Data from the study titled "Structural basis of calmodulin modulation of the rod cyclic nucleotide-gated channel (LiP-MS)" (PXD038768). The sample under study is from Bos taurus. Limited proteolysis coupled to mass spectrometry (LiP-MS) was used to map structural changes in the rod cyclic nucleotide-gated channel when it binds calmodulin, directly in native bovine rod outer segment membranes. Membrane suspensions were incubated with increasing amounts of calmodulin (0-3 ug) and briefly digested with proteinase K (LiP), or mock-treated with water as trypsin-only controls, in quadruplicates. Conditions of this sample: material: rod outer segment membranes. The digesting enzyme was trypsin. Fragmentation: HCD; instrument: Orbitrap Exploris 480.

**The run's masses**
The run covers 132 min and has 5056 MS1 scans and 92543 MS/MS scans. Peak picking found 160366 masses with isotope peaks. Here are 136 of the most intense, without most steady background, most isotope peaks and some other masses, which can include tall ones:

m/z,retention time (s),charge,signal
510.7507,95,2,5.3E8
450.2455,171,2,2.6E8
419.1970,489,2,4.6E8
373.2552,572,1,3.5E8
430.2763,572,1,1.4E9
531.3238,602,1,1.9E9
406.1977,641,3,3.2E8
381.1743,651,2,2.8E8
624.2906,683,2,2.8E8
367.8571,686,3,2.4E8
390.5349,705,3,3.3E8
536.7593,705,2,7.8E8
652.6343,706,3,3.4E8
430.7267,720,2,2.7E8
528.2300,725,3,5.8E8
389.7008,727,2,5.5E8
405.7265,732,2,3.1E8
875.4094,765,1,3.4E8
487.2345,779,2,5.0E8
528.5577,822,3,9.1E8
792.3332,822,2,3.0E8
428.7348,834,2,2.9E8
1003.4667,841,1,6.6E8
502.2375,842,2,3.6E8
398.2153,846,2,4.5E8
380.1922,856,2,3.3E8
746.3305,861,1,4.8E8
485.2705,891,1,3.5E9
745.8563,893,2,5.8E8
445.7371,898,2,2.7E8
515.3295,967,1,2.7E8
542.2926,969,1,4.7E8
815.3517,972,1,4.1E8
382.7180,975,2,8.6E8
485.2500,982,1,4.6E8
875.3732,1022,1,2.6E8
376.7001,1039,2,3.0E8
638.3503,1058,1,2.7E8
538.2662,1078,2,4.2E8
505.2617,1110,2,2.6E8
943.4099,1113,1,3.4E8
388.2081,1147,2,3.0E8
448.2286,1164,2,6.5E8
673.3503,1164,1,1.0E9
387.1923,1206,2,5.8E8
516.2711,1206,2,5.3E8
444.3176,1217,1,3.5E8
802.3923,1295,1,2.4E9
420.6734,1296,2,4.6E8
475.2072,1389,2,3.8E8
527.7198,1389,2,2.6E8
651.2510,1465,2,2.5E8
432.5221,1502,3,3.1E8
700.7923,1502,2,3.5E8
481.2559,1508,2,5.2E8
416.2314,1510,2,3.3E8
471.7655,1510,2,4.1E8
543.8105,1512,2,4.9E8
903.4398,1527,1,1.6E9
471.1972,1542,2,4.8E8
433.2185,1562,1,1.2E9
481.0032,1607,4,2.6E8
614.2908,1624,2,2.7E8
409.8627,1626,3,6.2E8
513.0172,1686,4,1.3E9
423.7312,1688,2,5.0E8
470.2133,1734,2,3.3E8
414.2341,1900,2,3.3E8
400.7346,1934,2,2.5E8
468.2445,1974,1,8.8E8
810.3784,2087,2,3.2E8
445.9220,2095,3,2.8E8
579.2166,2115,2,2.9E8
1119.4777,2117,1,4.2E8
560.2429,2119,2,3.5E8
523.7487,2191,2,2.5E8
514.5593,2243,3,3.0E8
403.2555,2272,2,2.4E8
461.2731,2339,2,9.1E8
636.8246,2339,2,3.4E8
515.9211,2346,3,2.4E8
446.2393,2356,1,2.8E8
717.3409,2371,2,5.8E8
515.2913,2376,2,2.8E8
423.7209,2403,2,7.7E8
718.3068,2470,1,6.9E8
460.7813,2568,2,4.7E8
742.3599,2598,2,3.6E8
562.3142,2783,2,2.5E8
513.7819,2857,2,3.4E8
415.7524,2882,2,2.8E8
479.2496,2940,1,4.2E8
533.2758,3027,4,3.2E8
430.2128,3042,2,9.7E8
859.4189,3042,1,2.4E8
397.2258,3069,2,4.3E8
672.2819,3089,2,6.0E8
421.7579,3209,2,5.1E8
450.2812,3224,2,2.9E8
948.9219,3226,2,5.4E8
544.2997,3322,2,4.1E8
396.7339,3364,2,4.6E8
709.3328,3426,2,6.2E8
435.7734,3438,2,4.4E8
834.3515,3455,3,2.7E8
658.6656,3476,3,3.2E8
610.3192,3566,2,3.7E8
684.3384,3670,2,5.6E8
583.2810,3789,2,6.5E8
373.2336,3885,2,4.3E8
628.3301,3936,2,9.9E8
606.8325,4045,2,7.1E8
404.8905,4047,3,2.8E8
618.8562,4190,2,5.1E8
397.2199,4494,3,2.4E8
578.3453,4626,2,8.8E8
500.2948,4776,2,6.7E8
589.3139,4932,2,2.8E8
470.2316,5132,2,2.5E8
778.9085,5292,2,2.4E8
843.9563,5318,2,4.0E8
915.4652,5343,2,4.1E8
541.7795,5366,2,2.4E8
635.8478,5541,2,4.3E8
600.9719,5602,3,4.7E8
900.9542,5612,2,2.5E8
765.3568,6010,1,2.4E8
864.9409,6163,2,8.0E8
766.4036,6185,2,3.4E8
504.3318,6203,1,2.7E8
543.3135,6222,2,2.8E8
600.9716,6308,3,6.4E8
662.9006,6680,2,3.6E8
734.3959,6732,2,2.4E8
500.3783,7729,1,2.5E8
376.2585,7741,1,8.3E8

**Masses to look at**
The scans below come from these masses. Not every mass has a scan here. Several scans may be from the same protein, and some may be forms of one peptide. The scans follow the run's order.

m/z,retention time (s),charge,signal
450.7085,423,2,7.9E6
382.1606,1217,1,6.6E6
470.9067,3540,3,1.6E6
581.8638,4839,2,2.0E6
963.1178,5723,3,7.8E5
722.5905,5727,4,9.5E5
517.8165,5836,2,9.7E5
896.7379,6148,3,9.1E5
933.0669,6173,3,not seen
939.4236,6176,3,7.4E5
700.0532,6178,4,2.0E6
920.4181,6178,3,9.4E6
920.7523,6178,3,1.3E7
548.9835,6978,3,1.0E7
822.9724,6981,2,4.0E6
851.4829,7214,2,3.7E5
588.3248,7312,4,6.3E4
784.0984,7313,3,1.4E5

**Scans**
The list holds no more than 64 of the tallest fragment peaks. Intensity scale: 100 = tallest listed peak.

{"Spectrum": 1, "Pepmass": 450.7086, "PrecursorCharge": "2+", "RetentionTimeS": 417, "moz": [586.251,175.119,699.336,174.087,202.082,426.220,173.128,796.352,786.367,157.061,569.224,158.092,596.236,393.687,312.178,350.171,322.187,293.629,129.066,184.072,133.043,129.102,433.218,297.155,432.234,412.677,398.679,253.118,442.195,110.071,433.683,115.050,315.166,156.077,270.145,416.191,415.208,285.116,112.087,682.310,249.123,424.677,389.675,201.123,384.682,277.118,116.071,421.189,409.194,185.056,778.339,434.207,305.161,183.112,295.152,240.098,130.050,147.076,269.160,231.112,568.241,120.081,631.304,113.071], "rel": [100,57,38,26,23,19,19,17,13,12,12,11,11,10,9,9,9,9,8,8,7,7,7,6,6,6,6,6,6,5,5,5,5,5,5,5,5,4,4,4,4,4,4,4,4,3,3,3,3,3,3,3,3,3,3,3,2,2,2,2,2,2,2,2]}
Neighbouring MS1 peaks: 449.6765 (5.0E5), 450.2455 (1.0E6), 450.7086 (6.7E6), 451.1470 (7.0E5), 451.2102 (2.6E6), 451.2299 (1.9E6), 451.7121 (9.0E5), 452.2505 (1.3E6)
Fragment matches: y1 at 175.119, y2 at 312.178, y3 at 426.220, y4 at 586.251, y4(2+) at 293.629, y5 at 699.336, y5(2+) at 350.171, y6 at 786.367, y6(2+) at 393.687, b2 at 202.082, b3 at 315.166, y1-NH3 at 158.092, y2-NH3 at 295.152, y3-NH3 at 409.194, y4-H2O at 568.241, y4-NH3 at 569.224, y4-NH3(2+) at 285.116, y5-NH3 at 682.310, y6-H2O(2+) at 384.682, b2-H2O at 184.072, b2-NH3 at 185.056, b3-H2O at 297.155, a2 at 174.087, p-NH3(2+) at 442.195, internal SI-CO at 173.128, internal SI-H2O at 183.112, internal SI at 201.123, imm H at 110.071, imm R-NH3 at 112.087, imm C(cam) at 133.043
Candidates, best first:
- NSIC(+57.02)NHR: 0.99
Protein: Guanine nucleotide-binding protein G(t) subunit alpha-1 (GNAT1, P04695)

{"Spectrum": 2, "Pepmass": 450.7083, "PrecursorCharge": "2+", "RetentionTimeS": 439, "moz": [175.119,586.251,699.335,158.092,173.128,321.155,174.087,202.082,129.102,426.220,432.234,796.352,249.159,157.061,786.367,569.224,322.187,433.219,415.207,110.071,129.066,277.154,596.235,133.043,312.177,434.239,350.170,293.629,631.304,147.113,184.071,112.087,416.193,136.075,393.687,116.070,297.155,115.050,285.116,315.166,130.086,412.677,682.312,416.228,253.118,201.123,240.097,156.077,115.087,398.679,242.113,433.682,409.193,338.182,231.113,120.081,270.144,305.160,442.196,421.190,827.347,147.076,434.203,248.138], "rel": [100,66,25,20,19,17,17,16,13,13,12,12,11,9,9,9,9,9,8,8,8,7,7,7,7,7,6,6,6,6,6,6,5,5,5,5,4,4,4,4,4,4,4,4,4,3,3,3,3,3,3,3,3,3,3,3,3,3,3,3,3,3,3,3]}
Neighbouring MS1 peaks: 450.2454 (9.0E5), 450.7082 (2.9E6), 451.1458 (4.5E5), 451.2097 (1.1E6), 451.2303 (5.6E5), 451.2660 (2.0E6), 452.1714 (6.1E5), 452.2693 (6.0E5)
The same precursor as scan 1 and at about the same time. The peaks in common include that scan's y2, y3, y4, y4(2+), y5, y5(2+), y6 and y6(2+).
Fragment matches: y1 at 175.119, y2 at 312.177, y3 at 426.220, y4 at 586.251, y4(2+) at 293.629, y5 at 699.335, y5(2+) at 350.170, y6 at 786.367, y6(2+) at 393.687, b2 at 202.082, b3 at 315.166, y1-NH3 at 158.092, y3-NH3 at 409.193, y4-NH3 at 569.224, y4-NH3(2+) at 285.116, y5-NH3 at 682.312, b2-H2O at 184.071, b3-H2O at 297.155, a2 at 174.087, p-NH3(2+) at 442.196, internal SI-CO at 173.128, internal SI at 201.123, imm H at 110.071, imm R-NH3 at 112.087, imm C(cam) at 133.043
Candidates, best first:
- NSIC(+57.02)NHR: 0.99
Protein: Guanine nucleotide-binding protein G(t) subunit alpha-1 (GNAT1, P04695)

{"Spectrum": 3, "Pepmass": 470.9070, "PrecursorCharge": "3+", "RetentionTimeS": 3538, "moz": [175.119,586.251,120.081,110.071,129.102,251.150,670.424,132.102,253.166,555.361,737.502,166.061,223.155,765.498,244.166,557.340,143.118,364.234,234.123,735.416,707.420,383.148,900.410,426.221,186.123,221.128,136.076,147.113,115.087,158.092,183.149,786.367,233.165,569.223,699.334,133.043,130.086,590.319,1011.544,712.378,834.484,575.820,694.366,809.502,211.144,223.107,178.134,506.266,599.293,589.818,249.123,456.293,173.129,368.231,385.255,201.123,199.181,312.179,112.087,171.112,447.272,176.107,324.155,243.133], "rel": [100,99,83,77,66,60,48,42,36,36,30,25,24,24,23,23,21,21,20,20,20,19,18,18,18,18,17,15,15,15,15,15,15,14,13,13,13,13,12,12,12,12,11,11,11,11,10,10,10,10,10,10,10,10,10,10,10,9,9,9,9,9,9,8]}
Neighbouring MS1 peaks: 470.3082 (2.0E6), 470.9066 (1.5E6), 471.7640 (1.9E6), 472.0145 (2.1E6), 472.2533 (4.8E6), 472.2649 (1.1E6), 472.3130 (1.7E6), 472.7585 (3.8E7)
Relative to scan 1, the neutral mass is about 510.30 Da heavier. The peaks in common include scan 1's y1, y2, y3, y4, y5 and y6. Shifted by that mass: that scan's b2 to 712.378 (b6 here).
Fragment matches: y1 at 175.119, y2 at 312.179, y3 at 426.221, y4 at 586.251, y5 at 699.334, y6 at 786.367, y7 at 900.410, b2 at 251.150, b3 at 364.234, b6 at 712.378, y1-NH3 at 158.092, y4-NH3 at 569.223, b6-H2O at 694.366, a2 at 223.155, internal SI-CO at 173.129, internal SI at 201.123, imm H at 110.071, imm R-NH3 at 112.087, imm F at 120.081, imm C(cam) at 133.043
Candidates, best first:
- LHLFNSIC(+57.02)NHR: 0.99
Protein: Guanine nucleotide-binding protein G(t) subunit alpha-1 (GNAT1, P04695)

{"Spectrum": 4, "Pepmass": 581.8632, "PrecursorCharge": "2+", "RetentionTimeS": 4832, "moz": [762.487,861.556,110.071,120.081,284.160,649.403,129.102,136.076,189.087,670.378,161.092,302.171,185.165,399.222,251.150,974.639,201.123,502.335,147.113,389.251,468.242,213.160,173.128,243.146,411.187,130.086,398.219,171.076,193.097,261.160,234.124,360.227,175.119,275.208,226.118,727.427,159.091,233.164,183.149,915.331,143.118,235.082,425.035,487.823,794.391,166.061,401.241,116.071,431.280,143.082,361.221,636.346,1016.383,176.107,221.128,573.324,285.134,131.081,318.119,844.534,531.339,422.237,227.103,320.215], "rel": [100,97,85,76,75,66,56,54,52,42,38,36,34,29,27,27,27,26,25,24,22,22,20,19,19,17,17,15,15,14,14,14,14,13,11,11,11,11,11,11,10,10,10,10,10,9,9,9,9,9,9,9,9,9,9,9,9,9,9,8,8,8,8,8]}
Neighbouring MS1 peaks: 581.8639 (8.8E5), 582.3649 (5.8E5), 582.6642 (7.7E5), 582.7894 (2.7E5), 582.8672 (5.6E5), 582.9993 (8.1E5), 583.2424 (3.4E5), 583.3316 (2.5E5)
Fragment matches: y1 at 147.113, y2 at 275.208, y3 at 389.251, y4 at 502.335, y5 at 649.403, y6 at 762.487, y7 at 861.556, y7(2+) at 431.280, y8 at 974.639, y8(2+) at 487.823, y9(2+) at 531.339, b2 at 189.087, b3 at 302.171, b4 at 401.241, y1-H2O at 129.102, y1-NH3 at 130.086, y7-NH3 at 844.534, b2-H2O at 171.076, b3-H2O at 284.160, a2 at 161.092, internal SI-CO at 173.128, internal IV-CO at 185.165, internal SI at 201.123, internal IV at 213.160, internal LF-CO at 233.164, internal NK at 243.146, internal LF at 261.160, internal VLF at 360.227, imm F at 120.081
Candidates, best first:
- TSIVLFLNKK: 0.99
Protein: Guanine nucleotide-binding protein G(t) subunit alpha-1 (GNAT1, P04695) (or a close relative)

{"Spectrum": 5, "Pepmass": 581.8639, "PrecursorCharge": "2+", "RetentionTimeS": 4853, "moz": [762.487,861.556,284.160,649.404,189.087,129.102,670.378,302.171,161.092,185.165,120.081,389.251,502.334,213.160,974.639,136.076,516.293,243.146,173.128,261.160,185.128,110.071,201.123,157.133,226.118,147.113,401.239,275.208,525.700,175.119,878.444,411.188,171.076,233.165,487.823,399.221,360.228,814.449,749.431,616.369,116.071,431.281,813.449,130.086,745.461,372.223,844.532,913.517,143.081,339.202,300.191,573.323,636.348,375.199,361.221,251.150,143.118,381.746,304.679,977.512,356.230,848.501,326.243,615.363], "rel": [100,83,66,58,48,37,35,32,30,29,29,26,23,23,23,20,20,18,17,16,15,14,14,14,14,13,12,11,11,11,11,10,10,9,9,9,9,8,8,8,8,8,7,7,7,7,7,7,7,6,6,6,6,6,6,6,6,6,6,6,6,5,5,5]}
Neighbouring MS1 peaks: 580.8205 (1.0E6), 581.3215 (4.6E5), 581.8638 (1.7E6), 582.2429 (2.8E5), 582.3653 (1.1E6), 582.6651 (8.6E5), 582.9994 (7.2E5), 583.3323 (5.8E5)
The same precursor as scan 4 and at about the same time. Recurring here: scan 4's y3, y4, y5, y6, y7, y7(2+), y8 and y8(2+).
Fragment matches: y1 at 147.113, y2 at 275.208, y3 at 389.251, y4 at 502.334, y5 at 649.404, y6 at 762.487, y6(2+) at 381.746, y7 at 861.556, y7(2+) at 431.281, y8 at 974.639, y8(2+) at 487.823, b2 at 189.087, b3 at 302.171, b4 at 401.239, y1-H2O at 129.102, y1-NH3 at 130.086, y3-NH3 at 372.223, y6-NH3 at 745.461, y7-NH3 at 844.532, b2-H2O at 171.076, b3-H2O at 284.160, a2 at 161.092, internal SI-CO at 173.128, internal IV-CO at 185.165, internal SI at 201.123, internal IV at 213.160, internal LF-CO at 233.165, internal NK at 243.146, internal LF at 261.160, internal SIV at 300.191, internal IVL at 326.243, internal LNK at 356.230, internal VLF at 360.228, imm F at 120.081
Candidates, best first:
- TSIVLFLNKK: 0.99
Protein: Guanine nucleotide-binding protein G(t) subunit alpha-1 (GNAT1, P04695) (or a close relative)

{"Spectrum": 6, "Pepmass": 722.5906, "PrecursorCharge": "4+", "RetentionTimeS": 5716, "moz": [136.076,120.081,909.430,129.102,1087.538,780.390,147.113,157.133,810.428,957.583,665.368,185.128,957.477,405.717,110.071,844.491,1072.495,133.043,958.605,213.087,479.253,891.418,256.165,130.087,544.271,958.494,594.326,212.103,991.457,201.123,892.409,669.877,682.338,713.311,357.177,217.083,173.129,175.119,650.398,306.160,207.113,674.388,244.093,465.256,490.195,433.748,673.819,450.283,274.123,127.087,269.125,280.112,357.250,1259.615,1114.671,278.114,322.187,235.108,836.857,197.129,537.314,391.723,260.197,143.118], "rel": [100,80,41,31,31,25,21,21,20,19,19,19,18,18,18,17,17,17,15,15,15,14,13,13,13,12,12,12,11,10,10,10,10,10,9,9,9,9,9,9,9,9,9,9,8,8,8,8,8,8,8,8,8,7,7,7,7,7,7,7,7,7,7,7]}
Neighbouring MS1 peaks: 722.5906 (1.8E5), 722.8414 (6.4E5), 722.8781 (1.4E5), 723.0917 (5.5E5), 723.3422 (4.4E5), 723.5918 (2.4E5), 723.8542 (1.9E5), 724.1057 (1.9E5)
Fragment matches: y1 at 147.113, y2 at 260.197, y5 at 594.326, y6 at 665.368, y7 at 780.390, y8 at 909.430, y9 at 1072.495, b4 at 450.283, b5 at 537.314, b6 at 650.398, b7 at 810.428, b7(2+) at 405.717, b8(2+) at 479.253, y1-H2O at 129.102, y1-NH3 at 130.087, y8-H2O at 891.418, y8-NH3 at 892.409, internal LS-CO at 173.129, internal LS at 201.123, internal PN at 212.103, internal PD at 213.087, internal DAG at 244.093, internal NGP at 269.125, internal IC(+57.02) at 274.123, internal YN at 278.114, internal AHL at 322.187, internal PDYN at 490.195, imm H at 110.071, imm F at 120.081, imm C(cam) at 133.043, imm Y at 136.076
Candidates, best first:
- KAHLSIC(+57.02)FPDYNGPNTYEDAGNYIK: 0.99
Protein: Guanine nucleotide-binding protein G(t) subunit alpha-1 (GNAT1, P04695)

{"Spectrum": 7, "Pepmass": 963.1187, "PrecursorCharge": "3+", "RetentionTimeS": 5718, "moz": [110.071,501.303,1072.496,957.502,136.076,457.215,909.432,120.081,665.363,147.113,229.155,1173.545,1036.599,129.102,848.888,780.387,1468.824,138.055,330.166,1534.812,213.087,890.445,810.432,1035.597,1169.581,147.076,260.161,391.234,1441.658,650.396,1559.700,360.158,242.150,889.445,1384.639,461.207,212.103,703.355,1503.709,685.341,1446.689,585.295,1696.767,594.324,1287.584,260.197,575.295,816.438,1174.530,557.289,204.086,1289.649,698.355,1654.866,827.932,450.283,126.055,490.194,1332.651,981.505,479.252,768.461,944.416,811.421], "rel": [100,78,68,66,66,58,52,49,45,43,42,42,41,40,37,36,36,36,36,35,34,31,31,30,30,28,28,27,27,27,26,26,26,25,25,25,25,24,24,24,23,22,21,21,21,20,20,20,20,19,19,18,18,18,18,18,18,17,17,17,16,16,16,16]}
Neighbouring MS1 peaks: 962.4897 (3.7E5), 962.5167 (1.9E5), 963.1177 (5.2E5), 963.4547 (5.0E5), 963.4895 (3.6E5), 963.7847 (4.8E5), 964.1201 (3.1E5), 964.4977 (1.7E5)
The same neutral mass as scan 6, in a different charge state and at about the same time. Recurring here: scan 6's b8(2+), y1, y2, y5, y6, y7, y8 and y9.
Fragment matches: y1 at 147.113, y2 at 260.197, y5 at 594.324, y6 at 665.363, y7 at 780.387, y8 at 909.432, y9 at 1072.496, y10 at 1173.545, y11 at 1287.584, y12 at 1384.639, y13 at 1441.658, b4 at 450.283, b6 at 650.396, b7 at 810.432, b8 at 957.502, b8(2+) at 479.252, b10 at 1169.581, b10(2+) at 585.295, b11 at 1332.651, b12 at 1446.689, b13 at 1503.709, y1-H2O at 129.102, internal PN at 212.103, internal PD at 213.087, internal FPD at 360.158, internal PDYN at 490.194, imm H at 110.071, imm F at 120.081, imm Y at 136.076
Candidates, best first:
- KAHLSIC(+57.02)FPDYNGPNTYEDAGNYIK: 0.99
Protein: Guanine nucleotide-binding protein G(t) subunit alpha-1 (GNAT1, P04695)

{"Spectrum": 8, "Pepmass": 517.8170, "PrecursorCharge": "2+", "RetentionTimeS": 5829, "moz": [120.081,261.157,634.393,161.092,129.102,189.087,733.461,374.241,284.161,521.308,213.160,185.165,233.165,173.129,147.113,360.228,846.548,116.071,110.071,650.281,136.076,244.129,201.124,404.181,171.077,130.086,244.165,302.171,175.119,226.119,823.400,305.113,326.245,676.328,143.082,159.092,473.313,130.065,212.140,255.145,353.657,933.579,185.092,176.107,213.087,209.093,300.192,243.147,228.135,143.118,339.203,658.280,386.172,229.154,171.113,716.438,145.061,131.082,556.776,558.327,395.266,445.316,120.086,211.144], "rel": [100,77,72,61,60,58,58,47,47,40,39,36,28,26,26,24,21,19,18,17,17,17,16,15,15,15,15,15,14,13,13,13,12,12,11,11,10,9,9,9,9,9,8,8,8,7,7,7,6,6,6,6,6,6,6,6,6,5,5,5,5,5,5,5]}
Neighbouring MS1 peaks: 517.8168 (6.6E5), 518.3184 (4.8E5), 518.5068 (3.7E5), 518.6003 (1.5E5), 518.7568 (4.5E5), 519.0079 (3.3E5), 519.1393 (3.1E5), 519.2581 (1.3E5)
Against scan 4, the neutral mass is about 128.09 Da lighter. Recurring here: that scan's b2, b3 and y1. Moved by the same mass: that scan's y3 to 261.157 (y2 here), y4 to 374.241 (y3 here), y5 to 521.308 (y4 here), y6 to 634.393 (y5 here), y7 to 733.461 (y6 here).
Fragment matches: y1 at 147.113, y2 at 261.157, y3 at 374.241, y4 at 521.308, y5 at 634.393, y6 at 733.461, y7 at 846.548, y8 at 933.579, b2 at 189.087, b3 at 302.171, y1-H2O at 129.102, y1-NH3 at 130.086, y2-H2O at 243.147, y2-NH3 at 244.129, y6-NH3 at 716.438, b2-H2O at 171.077, b3-H2O at 284.161, a2 at 161.092, internal SI-CO at 173.129, internal IV-CO at 185.165, internal SI at 201.124, internal IV at 213.160, internal LN at 228.135, internal SIV at 300.192, internal IVL at 326.245, internal VLF at 360.228, internal IVLF at 473.313, imm F at 120.081
Candidates, best first:
- TSIVLFLNK: 0.99
Protein: Guanine nucleotide-binding protein G(t) subunit alpha-1 (GNAT1, P04695) (or a close relative)

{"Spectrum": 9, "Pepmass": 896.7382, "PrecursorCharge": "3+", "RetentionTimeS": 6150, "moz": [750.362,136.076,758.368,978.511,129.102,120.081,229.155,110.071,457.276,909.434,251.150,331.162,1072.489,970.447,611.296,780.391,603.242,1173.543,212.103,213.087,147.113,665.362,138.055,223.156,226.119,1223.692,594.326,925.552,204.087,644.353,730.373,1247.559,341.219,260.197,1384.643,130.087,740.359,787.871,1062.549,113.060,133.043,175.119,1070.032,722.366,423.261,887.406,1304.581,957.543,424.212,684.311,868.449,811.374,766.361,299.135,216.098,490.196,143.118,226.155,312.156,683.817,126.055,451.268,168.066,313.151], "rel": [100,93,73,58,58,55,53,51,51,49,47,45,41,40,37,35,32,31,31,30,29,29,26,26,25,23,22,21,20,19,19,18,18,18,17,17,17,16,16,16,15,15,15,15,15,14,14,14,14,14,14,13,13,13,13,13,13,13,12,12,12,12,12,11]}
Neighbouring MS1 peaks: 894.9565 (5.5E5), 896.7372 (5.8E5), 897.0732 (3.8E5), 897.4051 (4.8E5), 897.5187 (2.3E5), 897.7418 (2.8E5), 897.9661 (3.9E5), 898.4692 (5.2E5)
Compared with scan 6, this peptide measures about 199.14 Da lighter. The peaks in common include scan 6's y1, y2, y5, y6, y7, y8 and y9. Shifted by that mass: that scan's b4 to 251.150 (b2 here), b6 to 451.268 (b4 here), b7 to 611.296 (b5 here).
Fragment matches: y1 at 147.113, y2 at 260.197, y3 at 423.261, y5 at 594.326, y6 at 665.362, y7 at 780.391, y8 at 909.434, y9 at 1072.489, y10 at 1173.543, y12 at 1384.643, b2 at 251.150, b4 at 451.268, b5 at 611.296, b6 at 758.368, b8 at 970.447, b10 at 1247.559, b11 at 1304.581, y1-H2O at 129.102, y1-NH3 at 130.087, y12-H2O(2+) at 683.817, y12-NH3(2+) at 684.311, b6-H2O at 740.359, a2 at 223.156, a6 at 730.373, internal PN at 212.103, internal PD at 213.087, internal NT at 216.098, internal PNT at 313.151, internal PDYN at 490.196, imm H at 110.071, imm F at 120.081, imm C(cam) at 133.043, imm Y at 136.076
Candidates, best first:
- HLSIC(+57.02)FPDYNGPNTYEDAGNYIK: 0.99
Protein: Guanine nucleotide-binding protein G(t) subunit alpha-1 (GNAT1, P04695)

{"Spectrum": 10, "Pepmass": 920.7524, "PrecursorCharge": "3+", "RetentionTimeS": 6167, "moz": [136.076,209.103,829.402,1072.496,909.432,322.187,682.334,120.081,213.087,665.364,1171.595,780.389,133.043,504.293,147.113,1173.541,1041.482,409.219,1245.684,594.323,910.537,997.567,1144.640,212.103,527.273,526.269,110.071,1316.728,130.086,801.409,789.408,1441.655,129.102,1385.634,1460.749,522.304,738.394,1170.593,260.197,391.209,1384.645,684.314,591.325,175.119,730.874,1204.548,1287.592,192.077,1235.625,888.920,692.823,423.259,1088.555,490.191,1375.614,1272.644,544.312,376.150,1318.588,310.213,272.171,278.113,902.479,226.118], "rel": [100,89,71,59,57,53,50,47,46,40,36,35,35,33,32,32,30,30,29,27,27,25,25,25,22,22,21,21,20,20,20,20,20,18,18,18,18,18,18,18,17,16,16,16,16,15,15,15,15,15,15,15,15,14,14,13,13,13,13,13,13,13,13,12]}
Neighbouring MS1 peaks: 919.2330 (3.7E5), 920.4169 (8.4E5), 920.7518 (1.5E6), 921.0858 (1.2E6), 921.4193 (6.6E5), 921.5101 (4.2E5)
Fragment matches: y1 at 147.113, y2 at 260.197, y3 at 423.259, y5 at 594.323, y6 at 665.364, y7 at 780.389, y8 at 909.432, y9 at 1072.496, y10 at 1173.541, y11 at 1287.592, y12 at 1384.645, y12(2+) at 692.823, y13 at 1441.655, b2 at 209.103, b3 at 322.187, b4 at 409.219, b5 at 522.304, b6 at 682.334, b7 at 829.402, b9 at 1041.482, b10 at 1204.548, b11 at 1318.588, b12 at 1375.614, y1-H2O at 129.102, y1-NH3 at 130.086, y12-NH3(2+) at 684.314, b4-H2O at 391.209, b5-H2O at 504.293, a7 at 801.409, internal PN at 212.103, internal PD at 213.087, internal YN at 278.113, internal PDY at 376.150, internal PDYN at 490.191, imm H at 110.071, imm F at 120.081, imm C(cam) at 133.043, imm Y at 136.076
Candidates, best first:
- AHLSIC(+57.02)FPDYNGPNTYEDAGNYIK selected as M+1: 0.99
Protein: Guanine nucleotide-binding protein G(t) subunit alpha-1 (GNAT1, P04695)

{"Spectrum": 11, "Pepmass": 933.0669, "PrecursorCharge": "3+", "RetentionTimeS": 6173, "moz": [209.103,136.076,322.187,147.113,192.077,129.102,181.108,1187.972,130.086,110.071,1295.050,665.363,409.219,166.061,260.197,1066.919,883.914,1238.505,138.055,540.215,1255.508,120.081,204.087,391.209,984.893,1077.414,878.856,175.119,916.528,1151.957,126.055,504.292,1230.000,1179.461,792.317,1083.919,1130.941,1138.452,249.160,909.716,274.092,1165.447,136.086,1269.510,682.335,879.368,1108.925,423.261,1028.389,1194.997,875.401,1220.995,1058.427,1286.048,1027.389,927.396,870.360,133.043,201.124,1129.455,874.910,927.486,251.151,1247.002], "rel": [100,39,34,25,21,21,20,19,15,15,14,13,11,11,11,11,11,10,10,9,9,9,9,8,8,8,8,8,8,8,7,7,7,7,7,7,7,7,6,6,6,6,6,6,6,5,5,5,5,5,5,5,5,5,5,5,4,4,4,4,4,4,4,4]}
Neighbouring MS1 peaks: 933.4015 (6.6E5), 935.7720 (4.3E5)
Compared with scan 6, the neutral mass is about 90.15 Da lighter. Recurring here: that scan's y1, y2 and y6.
Fragment matches: y1 at 147.113, y2 at 260.197, y3 at 423.261, y6 at 665.363, y17(2+) at 984.893, y18(2+) at 1058.427, y19(2+) at 1138.452, y20(2+) at 1194.997, y21(2+) at 1238.505, y22(2+) at 1295.050, b2 at 209.103, b3 at 322.187, b4 at 409.219, b6 at 682.335, b9(2+) at 540.215, b18(2+) at 1066.919, b20(2+) at 1130.941, b21(2+) at 1187.972, b22(2+) at 1269.510, y1-H2O at 129.102, y1-NH3 at 130.086, y19-H2O(2+) at 1129.455, y21-NH3(2+) at 1230.000, y22-H2O(2+) at 1286.048, b4-H2O at 391.209, b5-H2O at 504.292, b21-NH3(2+) at 1179.461, a2 at 181.108, p-NH3(3+) at 927.396, internal LS at 201.124, internal HL at 251.151, imm H at 110.071, imm F at 120.081, imm C(cam) at 133.043, imm Y at 136.076
Candidates, best first:
- AHLSIC(+57.02)FPDYNGPNTYEDAGNYIK with a calcium ion in place of two protons (+37.947 Da) (unlocalised): 0.90
Protein: Guanine nucleotide-binding protein G(t) subunit alpha-1 (GNAT1, P04695)

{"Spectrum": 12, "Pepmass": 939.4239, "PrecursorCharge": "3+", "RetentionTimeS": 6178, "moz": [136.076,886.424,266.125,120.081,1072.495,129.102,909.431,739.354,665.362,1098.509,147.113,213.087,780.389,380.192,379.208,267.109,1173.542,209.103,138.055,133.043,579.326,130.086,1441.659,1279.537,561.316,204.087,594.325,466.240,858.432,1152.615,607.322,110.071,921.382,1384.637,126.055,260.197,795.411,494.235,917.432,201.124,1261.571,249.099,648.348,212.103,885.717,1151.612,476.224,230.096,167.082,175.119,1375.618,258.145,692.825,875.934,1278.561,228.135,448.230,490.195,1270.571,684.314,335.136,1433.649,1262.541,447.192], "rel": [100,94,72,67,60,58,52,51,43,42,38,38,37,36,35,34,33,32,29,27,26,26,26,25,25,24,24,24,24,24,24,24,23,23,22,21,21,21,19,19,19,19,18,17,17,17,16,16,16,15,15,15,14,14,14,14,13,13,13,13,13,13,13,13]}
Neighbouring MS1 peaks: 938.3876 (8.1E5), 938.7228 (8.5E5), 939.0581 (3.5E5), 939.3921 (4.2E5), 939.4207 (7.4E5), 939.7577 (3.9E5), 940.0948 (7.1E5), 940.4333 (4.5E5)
Fragment matches: y1 at 147.113, y2 at 260.197, y5 at 594.325, y6 at 665.362, y7 at 780.389, y8 at 909.431, y9 at 1072.495, y10 at 1173.542, y12 at 1384.637, y12(2+) at 692.825, y13 at 1441.659, b2 at 266.125, b3 at 379.208, b4 at 466.240, b5 at 579.326, b6 at 739.354, b7 at 886.424, b9 at 1098.509, b10 at 1261.571, b11 at 1375.618, y1-H2O at 129.102, y1-NH3 at 130.086, y12-NH3(2+) at 684.314, b4-H2O at 448.230, b5-H2O at 561.316, a7 at 858.432, internal LS at 201.124, internal PN at 212.103, internal PD at 213.087, internal YNG at 335.136, internal PDYN at 490.195, imm H at 110.071, imm F at 120.081, imm C(cam) at 133.043, imm Y at 136.076
Candidates, best first:
- (+57.02)-AHLSIC(+57.02)FPDYNGPNTYEDAGNYIK: 0.45
- AH(+57.02)LSIC(+57.02)FPDYNGPNTYEDAGNYIK: 0.30
- another sequence or form: 0.25
Protein: Guanine nucleotide-binding protein G(t) subunit alpha-1 (GNAT1, P04695), if the peptide is right

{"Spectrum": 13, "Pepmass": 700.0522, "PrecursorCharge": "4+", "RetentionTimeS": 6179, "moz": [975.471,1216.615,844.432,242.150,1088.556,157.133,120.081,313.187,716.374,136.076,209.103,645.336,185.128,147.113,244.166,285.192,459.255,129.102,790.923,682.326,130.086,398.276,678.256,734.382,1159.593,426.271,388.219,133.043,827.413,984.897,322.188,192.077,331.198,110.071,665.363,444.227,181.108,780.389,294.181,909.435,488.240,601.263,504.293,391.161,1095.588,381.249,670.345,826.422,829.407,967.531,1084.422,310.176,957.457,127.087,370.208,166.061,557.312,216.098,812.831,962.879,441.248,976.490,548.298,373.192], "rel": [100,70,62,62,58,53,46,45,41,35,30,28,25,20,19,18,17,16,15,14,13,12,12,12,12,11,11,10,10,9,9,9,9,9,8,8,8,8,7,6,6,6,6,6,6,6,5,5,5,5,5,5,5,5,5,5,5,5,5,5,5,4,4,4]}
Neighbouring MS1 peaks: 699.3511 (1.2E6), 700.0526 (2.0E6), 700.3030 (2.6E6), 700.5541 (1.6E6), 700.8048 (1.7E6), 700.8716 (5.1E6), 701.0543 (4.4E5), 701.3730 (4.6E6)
Fragment matches: y1 at 147.113, y6 at 665.363, y7 at 780.389, y8 at 909.435, y17(2+) at 984.897, b2 at 209.103, b3 at 322.188, b7 at 829.407, b14(2+) at 812.831, y1-H2O at 129.102, y1-NH3 at 130.086, b5-H2O at 504.293, a2 at 181.108, imm H at 110.071, imm F at 120.081, imm C(cam) at 133.043, imm Y at 136.076
Candidates, best first:
- AHLSIC(+57.02)FPDYNGPNTYEDAGNYIK plus a calcium ion in place of two protons (+37.947 Da), site not determined: 0.40
- another sequence or form: 0.60
Protein: Guanine nucleotide-binding protein G(t) subunit alpha-1 (GNAT1, P04695), if the peptide is right

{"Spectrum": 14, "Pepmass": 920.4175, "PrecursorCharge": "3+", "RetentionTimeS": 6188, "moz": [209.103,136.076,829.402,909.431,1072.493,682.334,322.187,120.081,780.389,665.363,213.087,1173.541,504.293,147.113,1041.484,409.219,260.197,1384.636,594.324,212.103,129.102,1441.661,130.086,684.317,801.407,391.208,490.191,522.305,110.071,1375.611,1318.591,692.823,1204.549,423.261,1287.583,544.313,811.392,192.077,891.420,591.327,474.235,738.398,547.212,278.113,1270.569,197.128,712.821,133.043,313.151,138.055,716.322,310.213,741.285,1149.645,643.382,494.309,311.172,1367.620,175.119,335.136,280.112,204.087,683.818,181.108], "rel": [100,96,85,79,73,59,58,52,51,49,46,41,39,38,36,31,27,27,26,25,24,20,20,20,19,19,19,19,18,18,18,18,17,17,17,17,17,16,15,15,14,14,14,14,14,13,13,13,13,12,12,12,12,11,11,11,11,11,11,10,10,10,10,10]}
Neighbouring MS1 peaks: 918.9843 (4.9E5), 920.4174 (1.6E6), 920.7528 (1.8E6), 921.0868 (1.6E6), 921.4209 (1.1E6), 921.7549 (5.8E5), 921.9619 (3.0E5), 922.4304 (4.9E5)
Compared with scan 11, this peptide measures about 37.95 Da lighter. The peaks in common include scan 11's b2, b3, b4, b6, y1, y2, y3 and y6.
Fragment matches: y1 at 147.113, y2 at 260.197, y3 at 423.261, y5 at 594.324, y6 at 665.363, y7 at 780.389, y8 at 909.431, y9 at 1072.493, y10 at 1173.541, y11 at 1287.583, y12 at 1384.636, y12(2+) at 692.823, y13 at 1441.661, b2 at 209.103, b3 at 322.187, b4 at 409.219, b5 at 522.305, b6 at 682.334, b7 at 829.402, b9 at 1041.484, b10 at 1204.549, b11 at 1318.591, b12 at 1375.611, y1-H2O at 129.102, y1-NH3 at 130.086, y8-H2O at 891.420, y11-NH3 at 1270.569, y12-NH3 at 1367.620, y12-H2O(2+) at 683.818, y13-NH3(2+) at 712.821, b4-H2O at 391.208, b5-H2O at 504.293, b7-H2O at 811.392, a2 at 181.108, a5 at 494.309, a7 at 801.407, internal PN at 212.103, internal PD at 213.087, internal YN at 278.113, internal PNT at 313.151, internal YNG at 335.136, internal LSIC(+57.02) at 474.235, internal PDYN at 490.191, internal PDYNG at 547.212, imm H at 110.071, imm F at 120.081, imm C(cam) at 133.043, imm Y at 136.076
Candidates, best first:
- AHLSIC(+57.02)FPDYNGPNTYEDAGNYIK: 0.99
Protein: Guanine nucleotide-binding protein G(t) subunit alpha-1 (GNAT1, P04695)

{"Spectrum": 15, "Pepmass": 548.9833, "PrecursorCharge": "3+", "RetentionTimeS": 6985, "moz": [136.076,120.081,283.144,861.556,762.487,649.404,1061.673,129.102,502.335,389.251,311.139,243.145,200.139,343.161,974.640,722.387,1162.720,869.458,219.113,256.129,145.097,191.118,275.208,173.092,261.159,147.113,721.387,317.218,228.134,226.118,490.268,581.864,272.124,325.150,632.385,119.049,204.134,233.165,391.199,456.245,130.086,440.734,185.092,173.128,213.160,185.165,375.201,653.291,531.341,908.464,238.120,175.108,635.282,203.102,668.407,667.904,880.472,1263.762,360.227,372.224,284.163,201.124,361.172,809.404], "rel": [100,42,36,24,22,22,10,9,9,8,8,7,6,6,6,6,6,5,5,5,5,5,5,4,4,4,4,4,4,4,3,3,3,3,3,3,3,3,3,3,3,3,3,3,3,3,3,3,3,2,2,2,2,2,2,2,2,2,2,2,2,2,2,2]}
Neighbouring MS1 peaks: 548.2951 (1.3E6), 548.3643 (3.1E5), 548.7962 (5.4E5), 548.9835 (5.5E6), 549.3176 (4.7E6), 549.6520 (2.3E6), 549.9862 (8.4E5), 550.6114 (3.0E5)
Relative to scan 5, this peptide measures about 482.21 Da heavier. Shared peaks include that scan's y1, y2, y3, y4, y5, y6, y7 and y8.
Fragment matches: y1 at 147.113, y2 at 275.208, y3 at 389.251, y4 at 502.335, y5 at 649.404, y6 at 762.487, y7 at 861.556, y8 at 974.640, y9 at 1061.673, y9(2+) at 531.341, y10 at 1162.720, y10(2+) at 581.864, y11 at 1263.762, y11(2+) at 632.385, y12(2+) at 667.904, b2 at 311.139, y1-H2O at 129.102, y1-NH3 at 130.086, y3-NH3 at 372.224, b6-H2O at 653.291, a2 at 283.144, internal AT-CO at 145.097, internal AT at 173.092, internal SI-CO at 173.128, internal TT-CO at 175.108, internal TT-H2O at 185.092, internal IV-CO at 185.165, internal FA-CO at 191.118, internal LN-CO at 200.139, internal SI at 201.124, internal TT at 203.102, internal IV at 213.160, internal FA at 219.113, internal LN at 228.134, internal LF-CO at 233.165, internal NK at 243.145, internal LF at 261.159, internal VLF at 360.227, internal ATTS at 361.172, internal FLN at 375.201, imm F at 120.081, imm Y at 136.076, y12(2+)+i at 668.407
Candidates, best first:
- YFATTSIVLFLNKK: 0.99
Protein: Guanine nucleotide-binding protein G(t) subunit alpha-1 (GNAT1, P04695) (or a close relative)

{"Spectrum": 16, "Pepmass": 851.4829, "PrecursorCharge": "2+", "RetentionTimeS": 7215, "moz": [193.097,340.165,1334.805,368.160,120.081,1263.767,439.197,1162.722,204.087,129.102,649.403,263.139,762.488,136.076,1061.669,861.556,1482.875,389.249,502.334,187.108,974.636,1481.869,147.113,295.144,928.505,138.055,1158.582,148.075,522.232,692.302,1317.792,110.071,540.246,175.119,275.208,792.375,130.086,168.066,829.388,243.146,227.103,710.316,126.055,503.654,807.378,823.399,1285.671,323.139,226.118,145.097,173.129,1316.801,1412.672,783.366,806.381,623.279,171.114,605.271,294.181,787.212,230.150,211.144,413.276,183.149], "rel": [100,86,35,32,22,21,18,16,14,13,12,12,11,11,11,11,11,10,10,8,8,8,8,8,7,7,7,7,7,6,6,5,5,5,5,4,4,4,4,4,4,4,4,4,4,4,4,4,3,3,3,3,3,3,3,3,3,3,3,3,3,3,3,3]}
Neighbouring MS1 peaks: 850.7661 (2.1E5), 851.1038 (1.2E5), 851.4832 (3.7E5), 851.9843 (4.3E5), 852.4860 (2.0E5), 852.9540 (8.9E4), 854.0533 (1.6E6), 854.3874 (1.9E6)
Relative to scan 15, this peptide measures about 57.02 Da heavier. Recurring here: that scan's y4, y5, y6, y7, y8, y9, y10 and y11. Moved by the same mass: that scan's b2 to 368.160.
Fragment matches: y1 at 147.113, y2 at 275.208, y3 at 389.249, y4 at 502.334, y5 at 649.403, y6 at 762.488, y7 at 861.556, y8 at 974.636, y9 at 1061.669, y10 at 1162.722, y11 at 1263.767, y12 at 1334.805, y13 at 1481.869, b2 at 368.160, b3 at 439.197, b4 at 540.246, y1-H2O at 129.102, y1-NH3 at 130.086, y12-H2O at 1316.801, b4-H2O at 522.232, b5-H2O at 623.279, b6-H2O at 710.316, b7-H2O at 823.399, a1 at 193.097, a2 at 340.165, internal NK at 243.146, internal SIVL at 413.276, imm F at 120.081, imm Y at 136.076, y13+i at 1482.875
Candidates, best first:
- (+57.02)-YFATTSIVLFLNKK: 0.80
- another sequence or form: 0.20
Protein: Guanine nucleotide-binding protein G(t) subunit alpha-1 (GNAT1, P04695) (or a close relative), if the peptide is right

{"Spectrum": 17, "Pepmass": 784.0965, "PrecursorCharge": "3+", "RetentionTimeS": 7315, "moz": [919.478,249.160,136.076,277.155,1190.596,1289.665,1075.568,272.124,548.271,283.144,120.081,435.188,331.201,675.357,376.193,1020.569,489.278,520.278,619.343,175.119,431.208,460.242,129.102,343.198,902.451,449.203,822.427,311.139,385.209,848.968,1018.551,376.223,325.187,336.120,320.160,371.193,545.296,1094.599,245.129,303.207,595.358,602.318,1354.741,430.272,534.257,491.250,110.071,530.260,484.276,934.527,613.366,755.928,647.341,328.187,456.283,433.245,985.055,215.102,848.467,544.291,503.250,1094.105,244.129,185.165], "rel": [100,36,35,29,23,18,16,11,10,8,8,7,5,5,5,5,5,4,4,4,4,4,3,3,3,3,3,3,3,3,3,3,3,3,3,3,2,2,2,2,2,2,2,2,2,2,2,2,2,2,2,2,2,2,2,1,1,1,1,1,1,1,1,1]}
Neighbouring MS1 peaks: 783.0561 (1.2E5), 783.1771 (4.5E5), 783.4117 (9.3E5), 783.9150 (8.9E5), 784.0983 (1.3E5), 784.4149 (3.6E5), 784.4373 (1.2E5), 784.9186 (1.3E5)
Compared with scan 15, this peptide measures about 705.34 Da heavier. Shared peaks include scan 15's b2. Shifted by that mass, divided by the ion's charge: scan 15's y5 to 1354.741 (y11 here), y10(2+) to 934.527 (y16(2+) here), y11(2+) to 985.055 (y17(2+) here), y12(2+) to 1020.569 (y18(2+) here).
Fragment matches: y11 at 1354.741, y16(2+) at 934.527, y17(2+) at 985.055, y18(2+) at 1020.569, y19(2+) at 1094.105, b2 at 311.139, y1-H2O at 129.102, a2 at 283.144, imm F at 120.081, imm Y at 136.076, y19(2+)+i at 1094.599
Candidates, best first:
- YFATTSIVLFLNKKDVFSEK: 0.90
Protein: Guanine nucleotide-binding protein G(t) subunit alpha-1 (GNAT1, P04695)

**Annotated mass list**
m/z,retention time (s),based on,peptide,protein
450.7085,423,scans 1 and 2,NSIC(+57.02)NHR,GNAT1
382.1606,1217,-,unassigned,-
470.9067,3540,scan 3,LHLFNSIC(+57.02)NHR,GNAT1
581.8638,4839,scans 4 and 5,TSIVLFLNKK,GNAT1 (or a close relative)
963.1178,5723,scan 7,KAHLSIC(+57.02)FPDYNGPNTYEDAGNYIK,GNAT1
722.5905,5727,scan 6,KAHLSIC(+57.02)FPDYNGPNTYEDAGNYIK,GNAT1
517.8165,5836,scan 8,TSIVLFLNK,GNAT1 (or a close relative)
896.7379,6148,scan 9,HLSIC(+57.02)FPDYNGPNTYEDAGNYIK,GNAT1
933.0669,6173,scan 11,"AHLSIC(+57.02)FPDYNGPNTYEDAGNYIK and a calcium ion in place of two protons (+37.947 Da), position not fixed by the fragments",GNAT1
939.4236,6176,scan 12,(+57.02)-AHLSIC(+57.02)FPDYNGPNTYEDAGNYIK (only a guess),"GNAT1, if the peptide is right"
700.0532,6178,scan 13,AHLSIC(+57.02)FPDYNGPNTYEDAGNYIK + a calcium ion in place of two protons (+37.947 Da) (site open) (only a guess),"GNAT1, if the peptide is right"
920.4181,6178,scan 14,AHLSIC(+57.02)FPDYNGPNTYEDAGNYIK,GNAT1
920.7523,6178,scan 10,AHLSIC(+57.02)FPDYNGPNTYEDAGNYIK selected as M+1,GNAT1
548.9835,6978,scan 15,YFATTSIVLFLNKK,GNAT1 (or a close relative)
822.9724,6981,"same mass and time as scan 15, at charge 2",YFATTSIVLFLNKK,GNAT1 (or a close relative)
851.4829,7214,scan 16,(+57.02)-YFATTSIVLFLNKK (uncertain),"GNAT1 (or a close relative), if the peptide is right"
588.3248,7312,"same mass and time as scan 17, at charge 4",YFATTSIVLFLNKKDVFSEK,GNAT1
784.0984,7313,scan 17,YFATTSIVLFLNKKDVFSEK,GNAT1

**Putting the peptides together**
- Scans 1, 2, 3, 4, 5, 6, 7, 8, 9, 10, 11, 14, 15 and 17: 9 peptides of Guanine nucleotide-binding protein G(t) subunit alpha-1 (GNAT1, P04695). These scans cover residues 243-273 and 276-300 of its 350 residues. 3 of the peptides could also come from a close relative. Scans 12, 13 and 16 may belong here too.